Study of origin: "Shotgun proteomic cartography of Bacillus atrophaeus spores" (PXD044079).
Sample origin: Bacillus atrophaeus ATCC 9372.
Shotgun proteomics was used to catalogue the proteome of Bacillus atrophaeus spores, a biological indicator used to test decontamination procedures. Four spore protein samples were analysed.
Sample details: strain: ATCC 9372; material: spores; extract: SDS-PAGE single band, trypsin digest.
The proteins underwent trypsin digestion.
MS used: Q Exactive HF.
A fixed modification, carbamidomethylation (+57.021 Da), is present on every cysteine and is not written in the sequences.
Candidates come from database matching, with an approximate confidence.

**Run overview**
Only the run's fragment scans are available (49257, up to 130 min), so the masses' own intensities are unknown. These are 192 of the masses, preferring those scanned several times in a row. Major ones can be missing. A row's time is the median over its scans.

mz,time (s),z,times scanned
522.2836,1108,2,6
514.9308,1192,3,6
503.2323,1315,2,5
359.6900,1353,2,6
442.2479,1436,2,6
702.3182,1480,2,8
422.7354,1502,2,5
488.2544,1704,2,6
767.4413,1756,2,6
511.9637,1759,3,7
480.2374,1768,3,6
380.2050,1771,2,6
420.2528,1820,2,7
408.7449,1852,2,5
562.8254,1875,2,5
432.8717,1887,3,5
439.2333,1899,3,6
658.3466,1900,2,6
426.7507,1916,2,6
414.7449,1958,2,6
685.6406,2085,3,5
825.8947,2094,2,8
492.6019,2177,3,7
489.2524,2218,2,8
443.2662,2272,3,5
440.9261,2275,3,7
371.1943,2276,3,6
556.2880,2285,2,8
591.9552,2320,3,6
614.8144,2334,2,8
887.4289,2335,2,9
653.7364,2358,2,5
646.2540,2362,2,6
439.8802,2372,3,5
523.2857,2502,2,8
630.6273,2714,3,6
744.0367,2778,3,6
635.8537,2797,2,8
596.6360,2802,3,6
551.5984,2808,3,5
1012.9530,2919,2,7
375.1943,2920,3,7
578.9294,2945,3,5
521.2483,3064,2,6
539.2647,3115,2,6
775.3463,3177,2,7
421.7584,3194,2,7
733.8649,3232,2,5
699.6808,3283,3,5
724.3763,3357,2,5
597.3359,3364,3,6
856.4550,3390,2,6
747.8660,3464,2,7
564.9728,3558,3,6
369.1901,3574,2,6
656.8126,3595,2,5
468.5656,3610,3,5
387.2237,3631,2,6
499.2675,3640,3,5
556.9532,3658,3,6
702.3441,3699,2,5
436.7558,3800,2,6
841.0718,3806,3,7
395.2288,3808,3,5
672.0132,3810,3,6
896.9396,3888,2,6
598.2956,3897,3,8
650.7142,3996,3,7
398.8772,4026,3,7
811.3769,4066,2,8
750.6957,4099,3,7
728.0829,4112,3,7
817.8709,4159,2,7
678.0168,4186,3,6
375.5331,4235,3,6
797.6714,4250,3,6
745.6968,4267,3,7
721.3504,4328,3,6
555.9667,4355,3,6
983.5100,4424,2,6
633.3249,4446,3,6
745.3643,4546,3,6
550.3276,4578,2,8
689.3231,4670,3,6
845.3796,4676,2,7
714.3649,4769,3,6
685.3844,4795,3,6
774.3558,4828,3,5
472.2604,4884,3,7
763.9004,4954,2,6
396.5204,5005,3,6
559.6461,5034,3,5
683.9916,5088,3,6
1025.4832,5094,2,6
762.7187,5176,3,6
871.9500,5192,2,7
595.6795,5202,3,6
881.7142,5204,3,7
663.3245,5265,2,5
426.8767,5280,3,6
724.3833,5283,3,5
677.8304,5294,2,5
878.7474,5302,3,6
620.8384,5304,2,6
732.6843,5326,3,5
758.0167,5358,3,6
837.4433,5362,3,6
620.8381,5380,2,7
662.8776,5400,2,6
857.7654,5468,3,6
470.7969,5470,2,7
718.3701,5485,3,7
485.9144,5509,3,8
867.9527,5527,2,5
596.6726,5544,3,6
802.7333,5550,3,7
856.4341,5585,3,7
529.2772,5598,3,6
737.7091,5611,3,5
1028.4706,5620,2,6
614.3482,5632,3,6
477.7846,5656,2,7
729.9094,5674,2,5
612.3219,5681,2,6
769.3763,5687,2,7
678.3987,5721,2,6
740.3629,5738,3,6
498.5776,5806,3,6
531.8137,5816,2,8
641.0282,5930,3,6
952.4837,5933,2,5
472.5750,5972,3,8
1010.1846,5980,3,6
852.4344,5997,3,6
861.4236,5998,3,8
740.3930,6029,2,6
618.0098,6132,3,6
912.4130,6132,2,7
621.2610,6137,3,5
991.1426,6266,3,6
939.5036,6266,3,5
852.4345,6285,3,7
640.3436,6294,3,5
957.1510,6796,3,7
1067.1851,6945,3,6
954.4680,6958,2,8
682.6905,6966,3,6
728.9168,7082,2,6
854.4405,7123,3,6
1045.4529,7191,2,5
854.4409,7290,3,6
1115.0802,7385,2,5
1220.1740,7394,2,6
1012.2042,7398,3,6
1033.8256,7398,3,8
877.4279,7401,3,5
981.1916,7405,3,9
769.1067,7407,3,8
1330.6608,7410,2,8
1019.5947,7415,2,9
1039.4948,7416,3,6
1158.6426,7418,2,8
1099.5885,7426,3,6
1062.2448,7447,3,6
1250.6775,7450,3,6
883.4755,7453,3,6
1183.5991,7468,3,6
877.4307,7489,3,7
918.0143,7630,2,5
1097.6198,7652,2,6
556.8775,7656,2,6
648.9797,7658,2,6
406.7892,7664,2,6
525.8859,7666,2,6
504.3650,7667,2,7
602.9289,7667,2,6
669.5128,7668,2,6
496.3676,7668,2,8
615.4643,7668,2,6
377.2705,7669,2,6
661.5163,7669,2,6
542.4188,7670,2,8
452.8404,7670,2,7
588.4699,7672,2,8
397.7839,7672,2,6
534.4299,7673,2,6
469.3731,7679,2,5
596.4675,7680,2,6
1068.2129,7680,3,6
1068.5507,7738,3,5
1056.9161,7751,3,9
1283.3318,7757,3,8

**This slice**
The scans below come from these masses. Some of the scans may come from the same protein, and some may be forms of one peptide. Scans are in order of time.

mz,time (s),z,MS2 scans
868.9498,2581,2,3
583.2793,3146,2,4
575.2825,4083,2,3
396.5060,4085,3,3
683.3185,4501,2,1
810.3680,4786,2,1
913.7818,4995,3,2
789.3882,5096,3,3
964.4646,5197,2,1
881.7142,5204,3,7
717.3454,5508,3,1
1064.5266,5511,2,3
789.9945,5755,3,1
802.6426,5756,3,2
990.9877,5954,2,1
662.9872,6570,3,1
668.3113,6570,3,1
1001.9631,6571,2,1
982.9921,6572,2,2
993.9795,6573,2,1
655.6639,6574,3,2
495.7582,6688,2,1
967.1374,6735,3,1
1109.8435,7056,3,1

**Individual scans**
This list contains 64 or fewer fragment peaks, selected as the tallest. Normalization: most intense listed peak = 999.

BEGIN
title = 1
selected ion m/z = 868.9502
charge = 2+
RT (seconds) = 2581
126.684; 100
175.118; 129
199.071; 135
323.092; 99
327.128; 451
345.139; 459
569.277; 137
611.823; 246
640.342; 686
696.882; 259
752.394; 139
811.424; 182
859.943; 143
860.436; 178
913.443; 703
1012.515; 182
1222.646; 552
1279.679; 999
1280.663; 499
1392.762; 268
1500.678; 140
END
Peak annotations:
y1 +R: 175.118
y4 +QHE: 569.277
y7 +SKE: 913.443
y8 +V: 1012.515
y10 +PL: 1222.646
y10 2+: 611.823
y11 +G: 1279.679
y11 2+: 640.342
y12 +I: 1392.762
y12 2+: 696.882
y14 2+ +TQ: 811.424
b3 +DTQ: 345.139
y13-NH3 2+: 752.394
b2-H2O: 199.071
b3-H2O: 327.128
precursor-H2O 2+: 859.943
precursor-NH3 2+: 860.436
Call: DTQIGPLVSKEQHER
P(correct): 99%

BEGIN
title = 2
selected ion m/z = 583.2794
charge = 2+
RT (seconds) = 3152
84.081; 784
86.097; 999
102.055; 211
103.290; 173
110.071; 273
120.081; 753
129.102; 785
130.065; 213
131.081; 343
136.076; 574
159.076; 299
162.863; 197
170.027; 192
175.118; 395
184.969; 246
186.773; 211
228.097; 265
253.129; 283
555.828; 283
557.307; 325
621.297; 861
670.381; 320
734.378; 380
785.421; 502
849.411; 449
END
Peak annotations:
y1 +R: 175.118
y5: 621.297
y6 +I: 734.378
y7 +D: 849.411
b2 +AS: 159.076
y6-CH4SO: 670.381
b3-H2O: 228.097
a2: 131.081
imm L/I: 86.097
Call: ASSADIDLM[+15.9949]AR
P(correct): 99%

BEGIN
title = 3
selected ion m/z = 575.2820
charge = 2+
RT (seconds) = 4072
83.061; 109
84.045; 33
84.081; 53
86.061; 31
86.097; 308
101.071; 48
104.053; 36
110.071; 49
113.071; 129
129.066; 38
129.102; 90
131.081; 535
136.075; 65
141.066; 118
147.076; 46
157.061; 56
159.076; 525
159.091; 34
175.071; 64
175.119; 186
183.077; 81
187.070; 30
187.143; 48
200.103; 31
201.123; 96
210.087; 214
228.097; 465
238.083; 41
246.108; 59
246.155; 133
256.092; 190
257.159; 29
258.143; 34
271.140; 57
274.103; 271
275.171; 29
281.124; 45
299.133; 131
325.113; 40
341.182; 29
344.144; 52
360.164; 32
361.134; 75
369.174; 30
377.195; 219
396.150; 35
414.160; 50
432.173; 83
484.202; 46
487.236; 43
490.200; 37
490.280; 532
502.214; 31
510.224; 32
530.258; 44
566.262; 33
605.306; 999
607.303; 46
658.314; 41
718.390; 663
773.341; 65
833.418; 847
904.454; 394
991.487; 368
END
Relative to scan 2, the neutral mass is about 15.99 Da lighter. Shared peaks include scan 2's b2 and y1. Moved by the same mass: that scan's y5 to 605.306, y6 to 718.390, y7 to 833.418.
Peak annotations:
y1 +R: 175.119
y2 +A: 246.155
y3 +M: 377.195
y4 +L: 490.280
y5 +D: 605.306
y6 +I: 718.390
y7 +D: 833.418
y8 +A: 904.454
y9 +S: 991.487
b2 +AS: 159.076
b3 +S: 246.108
b5 +AD: 432.173
b2-H2O: 141.066
b3-H2O: 228.097
b4-H2O: 299.133
b5-H2O: 414.160
a2: 131.081
int SS-CO: 147.076
int SS-H2O: 157.061
int SS: 175.071
int AD: 187.070
int SAD-H2O: 256.092
int SAD: 274.103
int DID: 344.144
int SSAD: 361.134
imm L/I: 86.097
imm M: 104.053
Call: ASSADIDLMAR
P(correct): 99%

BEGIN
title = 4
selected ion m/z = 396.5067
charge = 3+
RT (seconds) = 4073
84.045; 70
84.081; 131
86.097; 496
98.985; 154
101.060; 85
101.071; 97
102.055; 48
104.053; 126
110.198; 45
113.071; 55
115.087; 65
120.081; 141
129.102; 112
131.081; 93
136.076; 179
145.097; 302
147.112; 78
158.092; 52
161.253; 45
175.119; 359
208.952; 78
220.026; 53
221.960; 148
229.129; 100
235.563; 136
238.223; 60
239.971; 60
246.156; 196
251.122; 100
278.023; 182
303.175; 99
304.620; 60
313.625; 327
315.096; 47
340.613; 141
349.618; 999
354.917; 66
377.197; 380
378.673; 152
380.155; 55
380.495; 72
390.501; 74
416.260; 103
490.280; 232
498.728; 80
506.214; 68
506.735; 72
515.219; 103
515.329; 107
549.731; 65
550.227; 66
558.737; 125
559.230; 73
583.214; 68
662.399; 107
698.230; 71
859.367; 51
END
Compared with scan 3, this peptide measures about 37.95 Da heavier. Recurring here: scan 3's y1, y2, y3 and y4.
Peak annotations:
y1 +R: 175.119
y2 +A: 246.156
y3 +M: 377.197
y4 +L: 490.280
y9 2+: 515.219
y10 2+ +S: 558.737
b7: 698.230
y1-NH3: 158.092
y2-NH3: 229.129
y9-H2O 2+: 506.214
y10-H2O 2+: 549.731
y10-NH3 2+: 550.227
a2: 131.081
precursor-H2O 3+: 390.501
imm L/I: 86.097
imm M: 104.053
Call: ASSADIDLMAR and a calcium ion in place of two protons (+37.947 Da), position not fixed by the fragments
P(correct): 90%

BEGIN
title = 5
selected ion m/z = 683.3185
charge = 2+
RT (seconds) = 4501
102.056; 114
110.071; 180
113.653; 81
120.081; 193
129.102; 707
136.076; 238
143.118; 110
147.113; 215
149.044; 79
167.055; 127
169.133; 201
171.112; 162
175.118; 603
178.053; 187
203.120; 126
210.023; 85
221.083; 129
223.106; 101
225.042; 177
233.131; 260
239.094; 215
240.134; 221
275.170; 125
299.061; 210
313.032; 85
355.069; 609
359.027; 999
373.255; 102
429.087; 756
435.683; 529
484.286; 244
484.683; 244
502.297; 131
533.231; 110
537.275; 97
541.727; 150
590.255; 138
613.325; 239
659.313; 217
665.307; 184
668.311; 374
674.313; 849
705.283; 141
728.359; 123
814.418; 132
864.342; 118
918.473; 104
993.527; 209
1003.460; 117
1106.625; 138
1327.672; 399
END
Peak annotations: no ion series assigned
Call: not identified

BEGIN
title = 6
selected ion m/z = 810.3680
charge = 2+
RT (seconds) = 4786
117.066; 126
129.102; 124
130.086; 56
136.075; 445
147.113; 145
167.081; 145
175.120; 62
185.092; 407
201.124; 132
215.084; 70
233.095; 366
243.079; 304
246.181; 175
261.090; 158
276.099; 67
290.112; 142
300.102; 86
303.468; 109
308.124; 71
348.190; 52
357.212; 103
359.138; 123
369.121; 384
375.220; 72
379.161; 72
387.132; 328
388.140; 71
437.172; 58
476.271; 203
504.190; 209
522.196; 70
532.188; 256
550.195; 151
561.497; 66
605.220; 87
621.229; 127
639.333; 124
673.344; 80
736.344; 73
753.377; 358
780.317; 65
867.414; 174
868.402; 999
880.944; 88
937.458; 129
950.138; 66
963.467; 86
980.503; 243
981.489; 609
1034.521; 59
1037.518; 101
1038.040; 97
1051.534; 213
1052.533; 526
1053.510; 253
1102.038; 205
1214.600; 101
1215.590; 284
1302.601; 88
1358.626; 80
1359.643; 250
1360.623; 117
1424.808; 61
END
Peak annotations:
y1 +K: 147.113
y2 +V: 246.181
y3 +E: 375.220
y4 +T: 476.271
y5 +Y: 639.333
y6 +N: 753.377
y7 +N[+0.9840]: 868.402
y8 +L: 981.489
y9 +A: 1052.533
y10 +Y: 1215.590
y12 +GS: 1359.643
b2 +EM: 261.090
y1-H2O: 129.102
y1-NH3: 130.086
y3-H2O: 357.212
y6-NH3: 736.344
y8-H2O: 963.467
y9-H2O: 1034.521
b2-H2O: 243.079
b3-H2O: 300.102
b4-H2O: 387.132
b5-H2O: 550.195
b6-H2O: 621.229
a2: 233.095
int MGS: 276.099
int GSY-H2O: 290.112
int GSY: 308.124
int YAL: 348.190
int NYT: 379.161
imm Y: 136.075
Call: EMGSYALN[+0.9840]NYTEVK
P(correct): 98%

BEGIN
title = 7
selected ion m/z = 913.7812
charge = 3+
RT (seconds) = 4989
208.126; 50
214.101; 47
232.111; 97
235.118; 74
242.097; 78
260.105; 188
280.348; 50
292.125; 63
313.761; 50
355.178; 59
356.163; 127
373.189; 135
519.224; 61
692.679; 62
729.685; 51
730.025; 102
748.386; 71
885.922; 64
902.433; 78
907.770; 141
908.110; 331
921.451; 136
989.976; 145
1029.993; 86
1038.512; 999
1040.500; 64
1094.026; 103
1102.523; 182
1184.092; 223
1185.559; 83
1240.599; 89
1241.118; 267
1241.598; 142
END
Peak annotations:
y14 2+: 885.922
y15 2+ +A: 921.451
y16 2+ +H: 989.976
y17 2+ +P: 1038.512
y18 2+ +Q: 1102.523
y19 2+ +Y: 1184.092
y20 2+ +I: 1240.599
b2 +QM: 260.105
b3 +I: 373.189
y17-NH3 2+: 1029.993
y18-NH3 2+: 1094.026
b2-H2O: 242.097
b3-H2O: 355.178
b3-NH3: 356.163
b4-NH3: 519.224
a2: 232.111
precursor-H2O 3+: 907.770
precursor-NH3 3+: 908.110
int PH: 235.118
int YQ: 292.125
Call: QMIYQPHAFEAVTHGYFYQRPR
P(correct): 90%

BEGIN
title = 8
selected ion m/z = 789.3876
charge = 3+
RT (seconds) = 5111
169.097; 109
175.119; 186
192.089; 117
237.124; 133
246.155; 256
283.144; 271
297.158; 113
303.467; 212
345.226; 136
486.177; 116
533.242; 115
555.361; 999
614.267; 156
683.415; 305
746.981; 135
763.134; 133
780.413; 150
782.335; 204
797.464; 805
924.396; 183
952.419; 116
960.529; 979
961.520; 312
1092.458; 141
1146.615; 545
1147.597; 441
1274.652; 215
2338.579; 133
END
Peak annotations:
y1 +R: 175.119
y2 +A: 246.155
y3 +V: 345.226
y5 +PL: 555.361
y6 +Q: 683.415
y7 +N: 797.464
y8 +Y: 960.529
y9 +W: 1146.615
y10 +Q: 1274.652
b5 2+: 297.158
b8 +GNC: 924.396
a2: 283.144
int PA: 169.097
int PGGNC: 486.177
Call: YFKPGGNCPAQWYNQPLVAR
P(correct): 99%

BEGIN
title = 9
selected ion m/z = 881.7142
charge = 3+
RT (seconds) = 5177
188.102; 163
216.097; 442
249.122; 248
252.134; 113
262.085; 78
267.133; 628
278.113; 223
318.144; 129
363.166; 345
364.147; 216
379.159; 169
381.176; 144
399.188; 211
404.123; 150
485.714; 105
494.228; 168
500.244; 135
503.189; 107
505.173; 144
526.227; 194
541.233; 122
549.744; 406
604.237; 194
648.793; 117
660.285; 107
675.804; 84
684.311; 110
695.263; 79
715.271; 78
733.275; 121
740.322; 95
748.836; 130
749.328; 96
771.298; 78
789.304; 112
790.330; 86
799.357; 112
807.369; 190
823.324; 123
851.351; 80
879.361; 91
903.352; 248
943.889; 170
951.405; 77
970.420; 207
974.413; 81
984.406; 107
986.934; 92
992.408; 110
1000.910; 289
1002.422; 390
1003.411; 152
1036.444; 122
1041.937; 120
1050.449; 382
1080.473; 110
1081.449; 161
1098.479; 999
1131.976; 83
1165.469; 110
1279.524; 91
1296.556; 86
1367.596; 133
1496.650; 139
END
Peak annotations:
y2 +TF: 267.133
y3 +N: 381.176
b5: 660.285
b7 +FY: 970.420
b7 2+: 485.714
b8 +Q: 1098.479
b8 2+: 549.744
b10 2+ +PT: 648.793
b11 2+ +A: 684.311
b12 +E: 1496.650
b12 2+: 748.836
b13 2+ +T: 799.357
b14 2+ +C: 879.361
b15 2+ +E: 943.889
b16 2+ +N: 1000.910
b17 2+ +V: 1050.449
b18 2+ +Y: 1131.976
y2-H2O: 249.122
y3-H2O: 363.166
y3-NH3: 364.147
y4-H2O: 526.227
y6-NH3: 740.322
b6-NH3: 790.330
b8-H2O: 1080.473
b8-NH3: 1081.449
b8-NH3 2+: 541.233
b11-NH3 2+: 675.804
b16-NH3 2+: 992.408
b17-NH3 2+: 1041.937
int NT-CO: 188.102
int NT: 216.097
int TC: 262.085
int YN: 278.113
int YNT: 379.159
int PTAE: 399.188
int CEN: 404.123
int CENV: 503.189
int TCEN: 505.173
Call: FKSHCFYQPTAETCENVYNTF
P(correct): 99%

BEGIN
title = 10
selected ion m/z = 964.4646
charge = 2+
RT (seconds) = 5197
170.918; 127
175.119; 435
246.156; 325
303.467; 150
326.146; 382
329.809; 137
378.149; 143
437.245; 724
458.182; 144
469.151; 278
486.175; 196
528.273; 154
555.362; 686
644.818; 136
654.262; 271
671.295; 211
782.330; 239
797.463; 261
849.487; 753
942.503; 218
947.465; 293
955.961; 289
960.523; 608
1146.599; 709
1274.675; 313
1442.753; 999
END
Relative to scan 8, the neutral mass is about 438.23 Da lighter. Recurring here: scan 8's y1, y2, y5, y7, y8, y9 and y10. Moved by the same mass: that scan's b8 to 486.175 (b5 here).
Peak annotations:
y1 +R: 175.119
y2 +A: 246.156
y5 +PLV: 555.362
y7 +NQ: 797.463
y8 +Y: 960.523
y9 +W: 1146.599
y10 +Q: 1274.675
y12 +PA: 1442.753
b4: 326.146
b5 +C: 486.175
b7 +PA: 654.262
b8 +Q: 782.330
b5-NH3: 469.151
a5: 458.182
precursor-NH3 2+: 955.961
Call: PGGNCPAQWYNQPLVAR
P(correct): 99%

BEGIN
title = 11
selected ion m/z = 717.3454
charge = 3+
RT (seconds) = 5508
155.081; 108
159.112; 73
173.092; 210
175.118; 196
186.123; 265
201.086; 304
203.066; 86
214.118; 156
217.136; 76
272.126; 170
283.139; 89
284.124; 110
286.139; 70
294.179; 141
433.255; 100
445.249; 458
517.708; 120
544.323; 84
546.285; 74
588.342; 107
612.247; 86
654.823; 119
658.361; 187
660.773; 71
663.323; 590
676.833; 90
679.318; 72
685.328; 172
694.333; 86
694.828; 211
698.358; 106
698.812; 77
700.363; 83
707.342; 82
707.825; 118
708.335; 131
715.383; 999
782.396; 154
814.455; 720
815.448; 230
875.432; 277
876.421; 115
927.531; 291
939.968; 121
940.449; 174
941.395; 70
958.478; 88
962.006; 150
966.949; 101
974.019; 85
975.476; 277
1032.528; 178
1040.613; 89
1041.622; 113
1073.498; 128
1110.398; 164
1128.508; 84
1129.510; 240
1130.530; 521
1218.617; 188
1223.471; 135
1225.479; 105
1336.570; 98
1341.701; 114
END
Peak annotations:
y1 +R: 175.118
y4 +GVN: 445.249
y5 +V: 544.323
y6 +N: 658.361
y7 +G: 715.383
y8 +V: 814.455
y9 +L: 927.531
y10 +L: 1040.613
y17 2+: 875.432
y18 2+ +E: 939.968
y19 2+ +A: 975.476
b2 +AE: 201.086
b3 +A: 272.126
b11: 1110.398
b13 +LL: 1336.570
y7-NH3: 698.358
y19-NH3 2+: 966.949
a2: 173.092
int NV-CO: 186.123
int NV: 214.118
y10 13C: 1041.622
Call: AEAEGEGQQGMLLVGNVGVNR plus a sodium ion in place of a proton (+21.982 Da), site not determined
P(correct): 90%

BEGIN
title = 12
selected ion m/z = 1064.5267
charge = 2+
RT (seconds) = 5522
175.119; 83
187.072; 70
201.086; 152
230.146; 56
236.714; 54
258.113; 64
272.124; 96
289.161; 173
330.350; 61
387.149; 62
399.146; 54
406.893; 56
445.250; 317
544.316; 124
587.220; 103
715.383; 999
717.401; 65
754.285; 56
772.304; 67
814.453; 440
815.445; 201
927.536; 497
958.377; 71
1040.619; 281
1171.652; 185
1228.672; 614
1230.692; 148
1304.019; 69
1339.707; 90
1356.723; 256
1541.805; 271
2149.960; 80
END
Compared with scan 11, this peptide measures about 21.98 Da lighter. Recurring here: that scan's b3, y1, y4, y5, y7, y8, y9 and y10.
Peak annotations:
y1 +R: 175.119
y2 +N: 289.161
y4 +GV: 445.250
y5 +V: 544.316
y7 +GN: 715.383
y8 +V: 814.453
y9 +L: 927.536
y10 +L: 1040.619
y11 +M: 1171.652
y12 +G: 1228.672
y13 +Q: 1356.723
y15 +GQ: 1541.805
b2 +AE: 201.086
b3 +A: 272.124
b6 +EGE: 587.220
b8 +GQ: 772.304
y13-NH3: 1339.707
int EG: 187.072
int EAEG: 387.149
Call: AEAEGEGQQGMLLVGNVGVNR
P(correct): 99%

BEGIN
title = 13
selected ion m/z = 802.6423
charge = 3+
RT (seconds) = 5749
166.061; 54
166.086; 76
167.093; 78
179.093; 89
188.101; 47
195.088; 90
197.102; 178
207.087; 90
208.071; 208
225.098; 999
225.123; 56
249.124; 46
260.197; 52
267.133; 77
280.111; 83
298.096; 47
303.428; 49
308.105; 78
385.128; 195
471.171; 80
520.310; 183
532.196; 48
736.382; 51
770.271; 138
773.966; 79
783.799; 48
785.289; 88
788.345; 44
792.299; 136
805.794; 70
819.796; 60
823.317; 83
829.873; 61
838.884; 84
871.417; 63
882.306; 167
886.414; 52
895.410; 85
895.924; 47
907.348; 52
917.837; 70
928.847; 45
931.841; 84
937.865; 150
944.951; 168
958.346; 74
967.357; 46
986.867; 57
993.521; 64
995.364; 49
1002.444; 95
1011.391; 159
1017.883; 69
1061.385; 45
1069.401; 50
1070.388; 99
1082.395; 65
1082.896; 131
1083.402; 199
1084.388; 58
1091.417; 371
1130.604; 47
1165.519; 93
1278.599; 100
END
Compared with scan 9, the neutral mass is about 237.22 Da lighter. Recurring here: scan 9's y2. Shifted by that mass, divided by the ion's charge: that scan's b16 2+ to 882.306 (b14 2+ here), b17 2+ to 931.841 (b15 2+ here).
Peak annotations:
y1 +F: 166.086
y2 +T: 267.133
b2 +SH: 225.098
b3 +C: 385.128
b4 +F: 532.196
b6 +YQ: 823.317
b14 2+: 882.306
b15 2+ +V: 931.841
b17 2+ +YN: 1070.388
y2-H2O: 249.124
b2-H2O: 207.087
b17-H2O 2+: 1061.385
a2: 197.102
int CFY: 471.171
Call: SHCFYQPTAETCENVYNTF plus a calcium ion in place of two protons (+37.947 Da), site not determined
P(correct): 90%

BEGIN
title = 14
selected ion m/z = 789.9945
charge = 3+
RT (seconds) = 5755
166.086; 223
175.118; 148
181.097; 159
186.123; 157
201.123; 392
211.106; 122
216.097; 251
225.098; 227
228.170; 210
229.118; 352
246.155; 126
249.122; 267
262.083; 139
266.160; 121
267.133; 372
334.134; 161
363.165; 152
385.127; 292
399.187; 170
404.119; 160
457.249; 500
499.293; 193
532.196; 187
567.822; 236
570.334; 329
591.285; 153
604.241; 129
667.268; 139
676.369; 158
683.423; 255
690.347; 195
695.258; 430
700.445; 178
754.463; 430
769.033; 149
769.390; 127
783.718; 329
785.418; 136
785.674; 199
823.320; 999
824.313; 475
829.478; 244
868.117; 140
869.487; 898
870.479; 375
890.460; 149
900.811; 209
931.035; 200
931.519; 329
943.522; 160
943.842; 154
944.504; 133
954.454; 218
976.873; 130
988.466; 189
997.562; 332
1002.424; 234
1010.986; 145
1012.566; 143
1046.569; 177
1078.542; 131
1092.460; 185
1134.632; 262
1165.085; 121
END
Compared with scan 13, the neutral mass is about 37.94 Da lighter. Recurring here: that scan's b2, b3, b4, b6, y1 and y2.
Peak annotations:
y1 +F: 166.086
y2 +T: 267.133
b2 +SH: 225.098
b3 +C: 385.127
b4 +F: 532.196
b5 +Y: 695.258
b6 +Q: 823.320
b9 +PTA: 1092.460
y2-H2O: 249.122
y3-H2O: 363.165
a5: 667.268
int PTAE: 399.187
int CEN: 404.119
Call: SHCFYQPTAETCENVYNTF
P(correct): 90%

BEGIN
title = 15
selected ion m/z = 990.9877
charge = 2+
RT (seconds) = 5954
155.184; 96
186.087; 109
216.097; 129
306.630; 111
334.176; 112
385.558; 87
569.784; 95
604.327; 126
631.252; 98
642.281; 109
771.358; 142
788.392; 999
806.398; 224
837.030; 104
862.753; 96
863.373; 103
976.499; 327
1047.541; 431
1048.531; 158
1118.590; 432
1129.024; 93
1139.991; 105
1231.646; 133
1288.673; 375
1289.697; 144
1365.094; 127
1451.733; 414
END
Peak annotations:
y5: 604.327
y6 +W[+15.9949]: 806.398
y8 +GL: 976.499
y9 +A: 1047.541
y10 +A: 1118.590
y11 +L: 1231.646
y12 +G: 1288.673
y13 +Y: 1451.733
b2 +AN: 186.087
b8: 863.373
y6-H2O: 788.392
int NT: 216.097
int YGL: 334.176
Call: ANNTEYGLAAGLW[+15.9949]TENLK
P(correct): 90%

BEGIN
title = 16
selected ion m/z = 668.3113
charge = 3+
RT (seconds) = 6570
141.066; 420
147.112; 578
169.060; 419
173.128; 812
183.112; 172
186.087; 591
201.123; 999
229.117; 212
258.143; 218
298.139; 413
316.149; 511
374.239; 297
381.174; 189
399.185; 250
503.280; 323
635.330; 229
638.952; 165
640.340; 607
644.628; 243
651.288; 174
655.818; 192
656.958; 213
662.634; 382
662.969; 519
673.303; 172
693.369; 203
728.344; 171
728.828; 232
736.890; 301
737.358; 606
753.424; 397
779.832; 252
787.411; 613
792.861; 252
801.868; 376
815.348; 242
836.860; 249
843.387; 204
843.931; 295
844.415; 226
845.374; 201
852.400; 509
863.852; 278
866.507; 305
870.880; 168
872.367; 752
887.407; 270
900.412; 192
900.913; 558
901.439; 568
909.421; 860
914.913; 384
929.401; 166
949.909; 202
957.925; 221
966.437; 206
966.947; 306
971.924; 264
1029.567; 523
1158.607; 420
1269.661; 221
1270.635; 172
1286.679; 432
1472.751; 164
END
Peak annotations: no ion series assigned
Call: unassigned

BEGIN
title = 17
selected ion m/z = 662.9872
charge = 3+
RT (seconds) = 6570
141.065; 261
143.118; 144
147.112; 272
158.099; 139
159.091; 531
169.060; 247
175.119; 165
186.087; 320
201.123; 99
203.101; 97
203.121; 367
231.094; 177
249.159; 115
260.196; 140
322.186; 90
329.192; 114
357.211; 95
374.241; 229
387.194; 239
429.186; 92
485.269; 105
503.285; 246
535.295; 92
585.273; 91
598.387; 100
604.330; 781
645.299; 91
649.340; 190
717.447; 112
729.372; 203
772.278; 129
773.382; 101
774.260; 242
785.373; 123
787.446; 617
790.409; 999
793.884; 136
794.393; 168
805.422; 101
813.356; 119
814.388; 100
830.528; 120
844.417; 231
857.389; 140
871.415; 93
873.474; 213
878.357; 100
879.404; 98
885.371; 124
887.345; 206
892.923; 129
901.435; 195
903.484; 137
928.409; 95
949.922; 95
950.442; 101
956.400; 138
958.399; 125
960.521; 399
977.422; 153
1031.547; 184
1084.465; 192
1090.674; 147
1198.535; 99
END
Peak annotations:
y1 +K: 147.112
y2 +L: 260.196
y3 +N: 374.241
y4 +E: 503.285
y5 +T: 604.330
y6 +W: 790.409
y7 +L: 903.484
y8 +G: 960.521
y9 +A: 1031.547
y14 2+: 793.884
y15 2+ +T: 844.417
y16 2+ +N: 901.435
b2 +AN: 186.087
b7: 772.278
b8 +L: 885.371
b9 +A: 956.400
b11 +AG: 1084.465
y3-NH3: 357.211
y4-H2O: 485.269
y6-NH3: 773.382
y6-NH3 2+: 387.194
y14-NH3 2+: 785.373
y16-NH3 2+: 892.923
b2-NH3: 169.060
a9: 928.409
imm W: 159.091
Call: ANNTEYGLAAGLWTENLK, carrying a sodium ion in place of a proton (+21.982 Da) at an undetermined site
P(correct): 90%

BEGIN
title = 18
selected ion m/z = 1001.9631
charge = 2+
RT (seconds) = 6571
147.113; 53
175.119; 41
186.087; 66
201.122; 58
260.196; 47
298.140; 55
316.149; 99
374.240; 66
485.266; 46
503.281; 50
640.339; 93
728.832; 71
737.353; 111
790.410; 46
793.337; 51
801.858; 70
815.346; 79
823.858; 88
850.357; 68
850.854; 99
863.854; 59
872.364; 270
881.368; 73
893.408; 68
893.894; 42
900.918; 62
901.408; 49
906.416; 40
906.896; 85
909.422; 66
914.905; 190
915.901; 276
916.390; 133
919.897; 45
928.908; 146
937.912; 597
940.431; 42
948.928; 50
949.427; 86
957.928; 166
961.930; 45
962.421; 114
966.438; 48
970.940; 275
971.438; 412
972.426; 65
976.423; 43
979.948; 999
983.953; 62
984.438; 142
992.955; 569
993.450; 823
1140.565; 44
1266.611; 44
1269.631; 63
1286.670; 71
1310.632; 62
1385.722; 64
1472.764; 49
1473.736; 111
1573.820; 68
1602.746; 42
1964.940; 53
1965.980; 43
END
Peak annotations: no ion series assigned
Call: unknown

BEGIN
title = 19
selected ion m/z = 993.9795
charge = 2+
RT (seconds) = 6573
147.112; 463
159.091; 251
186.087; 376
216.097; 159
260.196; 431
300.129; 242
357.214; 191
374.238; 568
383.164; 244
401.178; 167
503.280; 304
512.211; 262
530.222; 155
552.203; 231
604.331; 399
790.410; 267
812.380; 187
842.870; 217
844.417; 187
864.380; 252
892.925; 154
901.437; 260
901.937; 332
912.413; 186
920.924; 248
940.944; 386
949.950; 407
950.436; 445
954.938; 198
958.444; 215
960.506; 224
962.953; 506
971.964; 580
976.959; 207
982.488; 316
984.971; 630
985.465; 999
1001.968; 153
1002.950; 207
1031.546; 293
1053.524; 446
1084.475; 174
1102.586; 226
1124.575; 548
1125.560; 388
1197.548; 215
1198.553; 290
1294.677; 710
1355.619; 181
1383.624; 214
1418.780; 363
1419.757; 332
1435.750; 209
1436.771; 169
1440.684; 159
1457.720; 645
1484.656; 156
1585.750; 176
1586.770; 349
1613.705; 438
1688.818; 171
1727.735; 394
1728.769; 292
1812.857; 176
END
Same neutral mass as scan 17, in a different charge state and at about the same time. Recurring here: that scan's y3, y4, y5, y6, y8, y9, y15 2+ and y16 2+.
Peak annotations:
y1 +K: 147.112
y2 +L: 260.196
y3 +N: 374.238
y4 +E: 503.280
y5 +T: 604.331
y6 +W: 790.410
y8 +GL: 960.506
y9 +A: 1031.546
y10 +A: 1102.586
y13 +YGL: 1435.750
y14 +E[+21.9819]: 1586.770
y15 2+ +T: 844.417
y16 2+ +N: 901.437
b2 +AN: 186.087
b3 +N: 300.129
b4 +T: 401.178
b5 +E[+21.9819]: 552.203
b11: 1084.475
b12 +L: 1197.548
b13 +W: 1383.624
b14 +T: 1484.656
b15 +E: 1613.705
b16 +N: 1727.735
y3-NH3: 357.214
y16-NH3 2+: 892.925
y17-NH3 2+: 949.950
b4-H2O: 383.164
precursor-H2O 2+: 984.971
precursor-NH3 2+: 985.465
int NT: 216.097
imm W: 159.091
y16 2+ 13C: 901.937
b12 13C: 1198.553
Call: ANNTEYGLAAGLWTENLK, carrying a sodium ion in place of a proton (+21.982 Da) at an undetermined site
P(correct): 90%

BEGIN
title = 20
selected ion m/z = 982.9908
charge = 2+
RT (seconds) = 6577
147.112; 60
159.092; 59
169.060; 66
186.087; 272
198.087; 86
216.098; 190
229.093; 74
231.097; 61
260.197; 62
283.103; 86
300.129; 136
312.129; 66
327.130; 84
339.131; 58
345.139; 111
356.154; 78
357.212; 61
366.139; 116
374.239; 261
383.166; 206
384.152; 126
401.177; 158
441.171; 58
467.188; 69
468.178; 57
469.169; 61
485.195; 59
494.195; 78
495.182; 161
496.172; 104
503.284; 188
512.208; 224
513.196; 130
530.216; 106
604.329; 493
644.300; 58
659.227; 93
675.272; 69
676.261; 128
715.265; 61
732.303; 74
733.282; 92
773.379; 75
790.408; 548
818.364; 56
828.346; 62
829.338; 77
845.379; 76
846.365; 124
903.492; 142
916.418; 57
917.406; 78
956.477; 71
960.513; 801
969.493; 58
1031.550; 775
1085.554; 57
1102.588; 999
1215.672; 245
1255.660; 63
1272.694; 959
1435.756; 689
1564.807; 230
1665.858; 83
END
Relative to scan 15, the neutral mass is about 15.99 Da lighter. Recurring here: that scan's b2 and y5. Moved by the same mass: scan 15's y6 to 790.408, y8 to 960.513, y9 to 1031.550, y10 to 1102.588, y11 to 1215.672.
Peak annotations:
y1 +K: 147.112
y2 +L: 260.197
y3 +N: 374.239
y4 +E: 503.284
y5 +T: 604.329
y6 +W: 790.408
y7 +L: 903.492
y8 +G: 960.513
y9 +A: 1031.550
y10 +A: 1102.588
y11 +L: 1215.672
y12 +G: 1272.694
y13 +Y: 1435.756
y14 +E: 1564.807
y15 +T: 1665.858
b2 +AN: 186.087
b3 +N: 300.129
b4 +T: 401.177
b5 +E: 530.216
y3-NH3: 357.212
y6-NH3: 773.379
y10-NH3: 1085.554
y12-NH3: 1255.660
b2-NH3: 169.060
b3-NH3: 283.103
b4-H2O: 383.166
b4-NH3: 384.152
b5-H2O: 512.208
b5-NH3: 513.196
b6-H2O: 675.272
b6-NH3: 676.261
b7-NH3: 733.282
b8-H2O: 845.379
b8-NH3: 846.365
b9-H2O: 916.418
b9-NH3: 917.406
int NT-H2O: 198.087
int NT: 216.098
int NN: 229.093
int TE: 231.097
int NTE-H2O: 327.130
int NTE: 345.139
imm W: 159.092
Call: ANNTEYGLAAGLWTENLK
P(correct): 99%

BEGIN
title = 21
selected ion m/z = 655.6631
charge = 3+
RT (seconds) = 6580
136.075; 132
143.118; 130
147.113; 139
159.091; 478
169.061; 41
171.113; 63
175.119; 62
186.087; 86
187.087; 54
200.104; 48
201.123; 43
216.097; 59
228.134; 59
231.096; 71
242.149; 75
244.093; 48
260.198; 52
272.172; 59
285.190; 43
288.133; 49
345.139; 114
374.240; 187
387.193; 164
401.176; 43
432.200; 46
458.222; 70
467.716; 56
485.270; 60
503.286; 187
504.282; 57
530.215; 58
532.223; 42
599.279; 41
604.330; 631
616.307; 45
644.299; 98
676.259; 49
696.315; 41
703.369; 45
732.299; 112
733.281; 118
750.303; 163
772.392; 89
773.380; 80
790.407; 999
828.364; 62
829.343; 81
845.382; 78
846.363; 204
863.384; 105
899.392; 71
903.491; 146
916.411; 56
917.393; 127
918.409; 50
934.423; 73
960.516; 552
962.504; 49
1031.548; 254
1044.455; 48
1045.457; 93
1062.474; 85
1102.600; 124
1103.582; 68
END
The same neutral mass as scan 20, in a different charge state and at about the same time. The peaks in common include scan 20's y2, y3, y4, y5, y6, y7, y8 and y9.
Peak annotations:
y1 +K: 147.113
y2 +L: 260.198
y3 +N: 374.240
y4 +E: 503.286
y5 +T: 604.330
y6 +W: 790.407
y7 +L: 903.491
y8 +G: 960.516
y9 +A: 1031.548
b2 +AN: 186.087
b4 +NT: 401.176
b5 +E: 530.215
b7 +YG: 750.303
b8 +L: 863.384
b9 +A: 934.423
b11 +AG: 1062.474
y4-H2O: 485.270
y6-H2O: 772.392
y6-NH3: 773.380
y6-NH3 2+: 387.193
b2-NH3: 169.061
b6-NH3: 676.259
b7-H2O: 732.299
b7-NH3: 733.281
b8-H2O: 845.382
b8-NH3: 846.363
b9-H2O: 916.411
b9-NH3: 917.393
b11-NH3: 1045.457
int GL-CO: 143.118
int GL: 171.113
int AAG: 200.104
int NT: 216.097
int NL: 228.134
int TE: 231.096
int GLA: 242.149
int EN: 244.093
int WT: 288.133
int NTE: 345.139
int TENL: 458.222
imm Y: 136.075
imm W: 159.091
Call: ANNTEYGLAAGLWTENLK
P(correct): 99%

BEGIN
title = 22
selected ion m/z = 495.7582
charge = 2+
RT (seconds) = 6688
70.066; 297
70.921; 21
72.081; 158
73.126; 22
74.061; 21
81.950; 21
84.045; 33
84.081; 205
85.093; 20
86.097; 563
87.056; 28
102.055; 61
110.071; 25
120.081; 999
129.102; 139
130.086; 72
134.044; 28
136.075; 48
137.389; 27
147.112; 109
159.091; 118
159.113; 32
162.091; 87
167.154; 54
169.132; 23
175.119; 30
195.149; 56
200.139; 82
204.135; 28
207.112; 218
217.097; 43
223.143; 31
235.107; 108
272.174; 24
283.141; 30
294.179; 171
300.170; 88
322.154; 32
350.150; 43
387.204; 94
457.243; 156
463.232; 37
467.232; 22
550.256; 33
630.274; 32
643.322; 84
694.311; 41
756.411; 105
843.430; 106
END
Peak annotations:
y1 +K: 147.112
y2 +F: 294.179
y3 +Y: 457.243
y4 +W: 643.322
y5 +L: 756.411
y6 +S: 843.430
b2 +FS: 235.107
y1-H2O: 129.102
y1-NH3: 130.086
b2-H2O: 217.097
a2: 207.112
int LW-CO: 272.174
int LW: 300.170
int WY-CO: 322.154
int WY: 350.150
int SLW: 387.204
int LWY: 463.232
imm K-NH3: 84.081
imm L/I: 86.097
imm F: 120.081
imm Y: 136.075
imm W: 159.091
Call: FSLWYFK
P(correct): 99%

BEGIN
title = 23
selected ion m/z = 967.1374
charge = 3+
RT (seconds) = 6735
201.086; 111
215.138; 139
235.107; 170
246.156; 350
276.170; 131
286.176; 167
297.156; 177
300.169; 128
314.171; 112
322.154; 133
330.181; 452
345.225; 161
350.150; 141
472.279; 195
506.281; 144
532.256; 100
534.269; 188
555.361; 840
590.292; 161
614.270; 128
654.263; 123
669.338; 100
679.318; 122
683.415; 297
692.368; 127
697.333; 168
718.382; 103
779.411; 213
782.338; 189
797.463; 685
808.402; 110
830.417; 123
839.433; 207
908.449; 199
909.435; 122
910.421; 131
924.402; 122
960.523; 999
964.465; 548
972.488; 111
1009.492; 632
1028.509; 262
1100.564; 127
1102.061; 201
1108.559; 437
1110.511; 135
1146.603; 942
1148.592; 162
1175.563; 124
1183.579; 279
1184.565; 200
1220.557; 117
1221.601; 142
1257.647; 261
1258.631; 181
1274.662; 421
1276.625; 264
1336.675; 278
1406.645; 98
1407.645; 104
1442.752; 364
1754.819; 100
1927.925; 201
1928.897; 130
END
Relative to scan 8, the neutral mass is about 533.25 Da heavier. Recurring here: scan 8's y2, y3, y5, y6, y7, y8, y9 and y10.
Peak annotations:
y2 +AR: 246.156
y3 +V: 345.225
y5 +PL: 555.361
y6 +Q: 683.415
y7 +N: 797.463
y8 +Y: 960.523
y9 +W: 1146.603
y10 +Q: 1274.662
y12 +PA: 1442.752
y17: 1927.925
y17 2+: 964.465
y18 2+ +K: 1028.509
y21 2+ +WYF: 1276.625
b2 +FS: 235.107
b4 +LW: 534.269
b5 +Y: 697.333
b7 +FK: 972.488
b10 +PGG: 1183.579
y10-NH3: 1257.647
b3-H2O: 330.181
b5-H2O: 679.318
b9-H2O: 1108.559
a5: 669.338
int FK: 276.170
int PAQ: 297.156
int LW: 300.169
int WY-CO: 322.154
int WY: 350.150
Call: FSLWYFKPGGNCPAQWYNQPLVAR
P(correct): 90%

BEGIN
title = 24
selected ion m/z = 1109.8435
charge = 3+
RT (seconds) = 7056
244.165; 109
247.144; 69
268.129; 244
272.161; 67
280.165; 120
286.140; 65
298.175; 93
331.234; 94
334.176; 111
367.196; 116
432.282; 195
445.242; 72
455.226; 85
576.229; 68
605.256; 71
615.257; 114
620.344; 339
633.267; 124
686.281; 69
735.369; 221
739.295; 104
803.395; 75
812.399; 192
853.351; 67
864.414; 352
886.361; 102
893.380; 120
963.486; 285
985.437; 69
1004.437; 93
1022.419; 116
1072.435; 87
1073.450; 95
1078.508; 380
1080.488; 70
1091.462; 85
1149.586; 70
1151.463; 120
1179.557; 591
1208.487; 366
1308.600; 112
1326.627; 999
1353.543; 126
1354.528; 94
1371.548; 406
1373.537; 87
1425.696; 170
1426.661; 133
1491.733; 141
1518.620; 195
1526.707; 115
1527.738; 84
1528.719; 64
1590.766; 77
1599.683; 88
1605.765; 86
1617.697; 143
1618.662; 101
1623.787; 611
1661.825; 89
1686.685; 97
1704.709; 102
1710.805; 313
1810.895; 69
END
Peak annotations:
y3 +IAK: 331.234
y4 +T: 432.282
y6 +GM: 620.344
y7 +D: 735.369
y8 +E: 864.414
y9 +V: 963.486
y10 +D: 1078.508
y11 +T: 1179.557
y12 +F: 1326.627
y13 +V: 1425.696
y15 +PT: 1623.787
y15 2+: 812.399
b3 +AVT: 272.161
b7: 633.267
b9 +PY: 893.380
b10 +E: 1022.419
b11 +E: 1151.463
b12 +G: 1208.487
b13 +Y: 1371.548
b14 +F: 1518.620
b15 +V: 1617.697
b16 +S: 1704.709
y12-H2O: 1308.600
y15-H2O: 1605.765
y15-H2O 2+: 803.395
b6-H2O: 455.226
b7-H2O: 615.257
b13-H2O: 1353.543
b15-H2O: 1599.683
a3: 244.165
int FV: 247.144
int SPT-H2O: 268.129
int PTV-H2O: 280.165
int SPT: 286.140
int PTV: 298.175
int FVS: 334.176
int PTVF: 445.242
int PYEEG: 576.229
int PYEEGY: 739.295
Call: AVTGGSCPYEEGYFVSPTVFTDVEDGMTIAK
P(correct): 99%

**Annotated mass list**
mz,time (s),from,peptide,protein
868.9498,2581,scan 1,DTQIGPLVSKEQHER,Aldehyde dehydrogenase (A0ABM5LXD2)
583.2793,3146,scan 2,ASSADIDLM[+15.9949]AR,Cell wall hydrolase (A0ABM5M444)
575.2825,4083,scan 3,ASSADIDLMAR,Cell wall hydrolase (A0ABM5M444)
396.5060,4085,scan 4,"ASSADIDLMAR and a calcium ion in place of two protons (+37.947 Da), position not fixed by the fragments",Cell wall hydrolase (A0ABM5M444)
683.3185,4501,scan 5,unknown,-
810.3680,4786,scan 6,EMGSYALN[+0.9840]NYTEVK,Aldehyde dehydrogenase (A0ABM5LXD2)
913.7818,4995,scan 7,QMIYQPHAFEAVTHGYFYQRPR,Cell wall hydrolase (A0ABM5M444)
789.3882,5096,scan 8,YFKPGGNCPAQWYNQPLVAR,Cell wall hydrolase (A0ABM5M444)
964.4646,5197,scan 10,PGGNCPAQWYNQPLVAR,Cell wall hydrolase (A0ABM5M444)
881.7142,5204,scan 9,FKSHCFYQPTAETCENVYNTF,Cell wall hydrolase (A0ABM5M444)
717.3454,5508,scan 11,"AEAEGEGQQGMLLVGNVGVNR and a sodium ion in place of a proton (+21.982 Da), position not fixed by the fragments",Cell wall hydrolase (A0ABM5M444)
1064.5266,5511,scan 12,AEAEGEGQQGMLLVGNVGVNR,Cell wall hydrolase (A0ABM5M444)
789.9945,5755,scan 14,SHCFYQPTAETCENVYNTF,Cell wall hydrolase (A0ABM5M444)
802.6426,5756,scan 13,"SHCFYQPTAETCENVYNTF and a calcium ion in place of two protons (+37.947 Da), position not fixed by the fragments",Cell wall hydrolase (A0ABM5M444)
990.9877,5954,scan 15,ANNTEYGLAAGLW[+15.9949]TENLK,Aldehyde dehydrogenase (A0ABM5LXD2)
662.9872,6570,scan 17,ANNTEYGLAAGLWTENLK with a sodium ion in place of a proton (+21.982 Da); the site is not settled,Aldehyde dehydrogenase (A0ABM5LXD2)
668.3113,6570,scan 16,unknown,-
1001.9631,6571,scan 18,unknown,-
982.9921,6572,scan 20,ANNTEYGLAAGLWTENLK,Aldehyde dehydrogenase (A0ABM5LXD2)
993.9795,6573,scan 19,"ANNTEYGLAAGLWTENLK, carrying a sodium ion in place of a proton (+21.982 Da) at an undetermined site",Aldehyde dehydrogenase (A0ABM5LXD2)
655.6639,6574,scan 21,ANNTEYGLAAGLWTENLK,Aldehyde dehydrogenase (A0ABM5LXD2)
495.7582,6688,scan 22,FSLWYFK,Cell wall hydrolase (A0ABM5M444)
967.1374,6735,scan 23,FSLWYFKPGGNCPAQWYNQPLVAR,Cell wall hydrolase (A0ABM5M444)
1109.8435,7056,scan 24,AVTGGSCPYEEGYFVSPTVFTDVEDGMTIAK,Aldehyde dehydrogenase (A0ABM5LXD2)

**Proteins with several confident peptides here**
- Scans 1, 6, 15, 17, 19, 20, 21 and 24: 4 peptides of Aldehyde dehydrogenase (BATR1942_08325, A0ABM5LXD2). These scans cover residues 336-350, 365-395, 418-435 and 474-487 of its 495 residues.
- Scans 2, 3, 4, 7, 8, 9, 10, 11, 12, 13, 14, 22 and 23: 9 peptides of Cell wall hydrolase (BATR1942_19960, A0ABM5M444). These scans cover residues 6-16, 20-40, 56-77 and 98-142 of its 142 residues.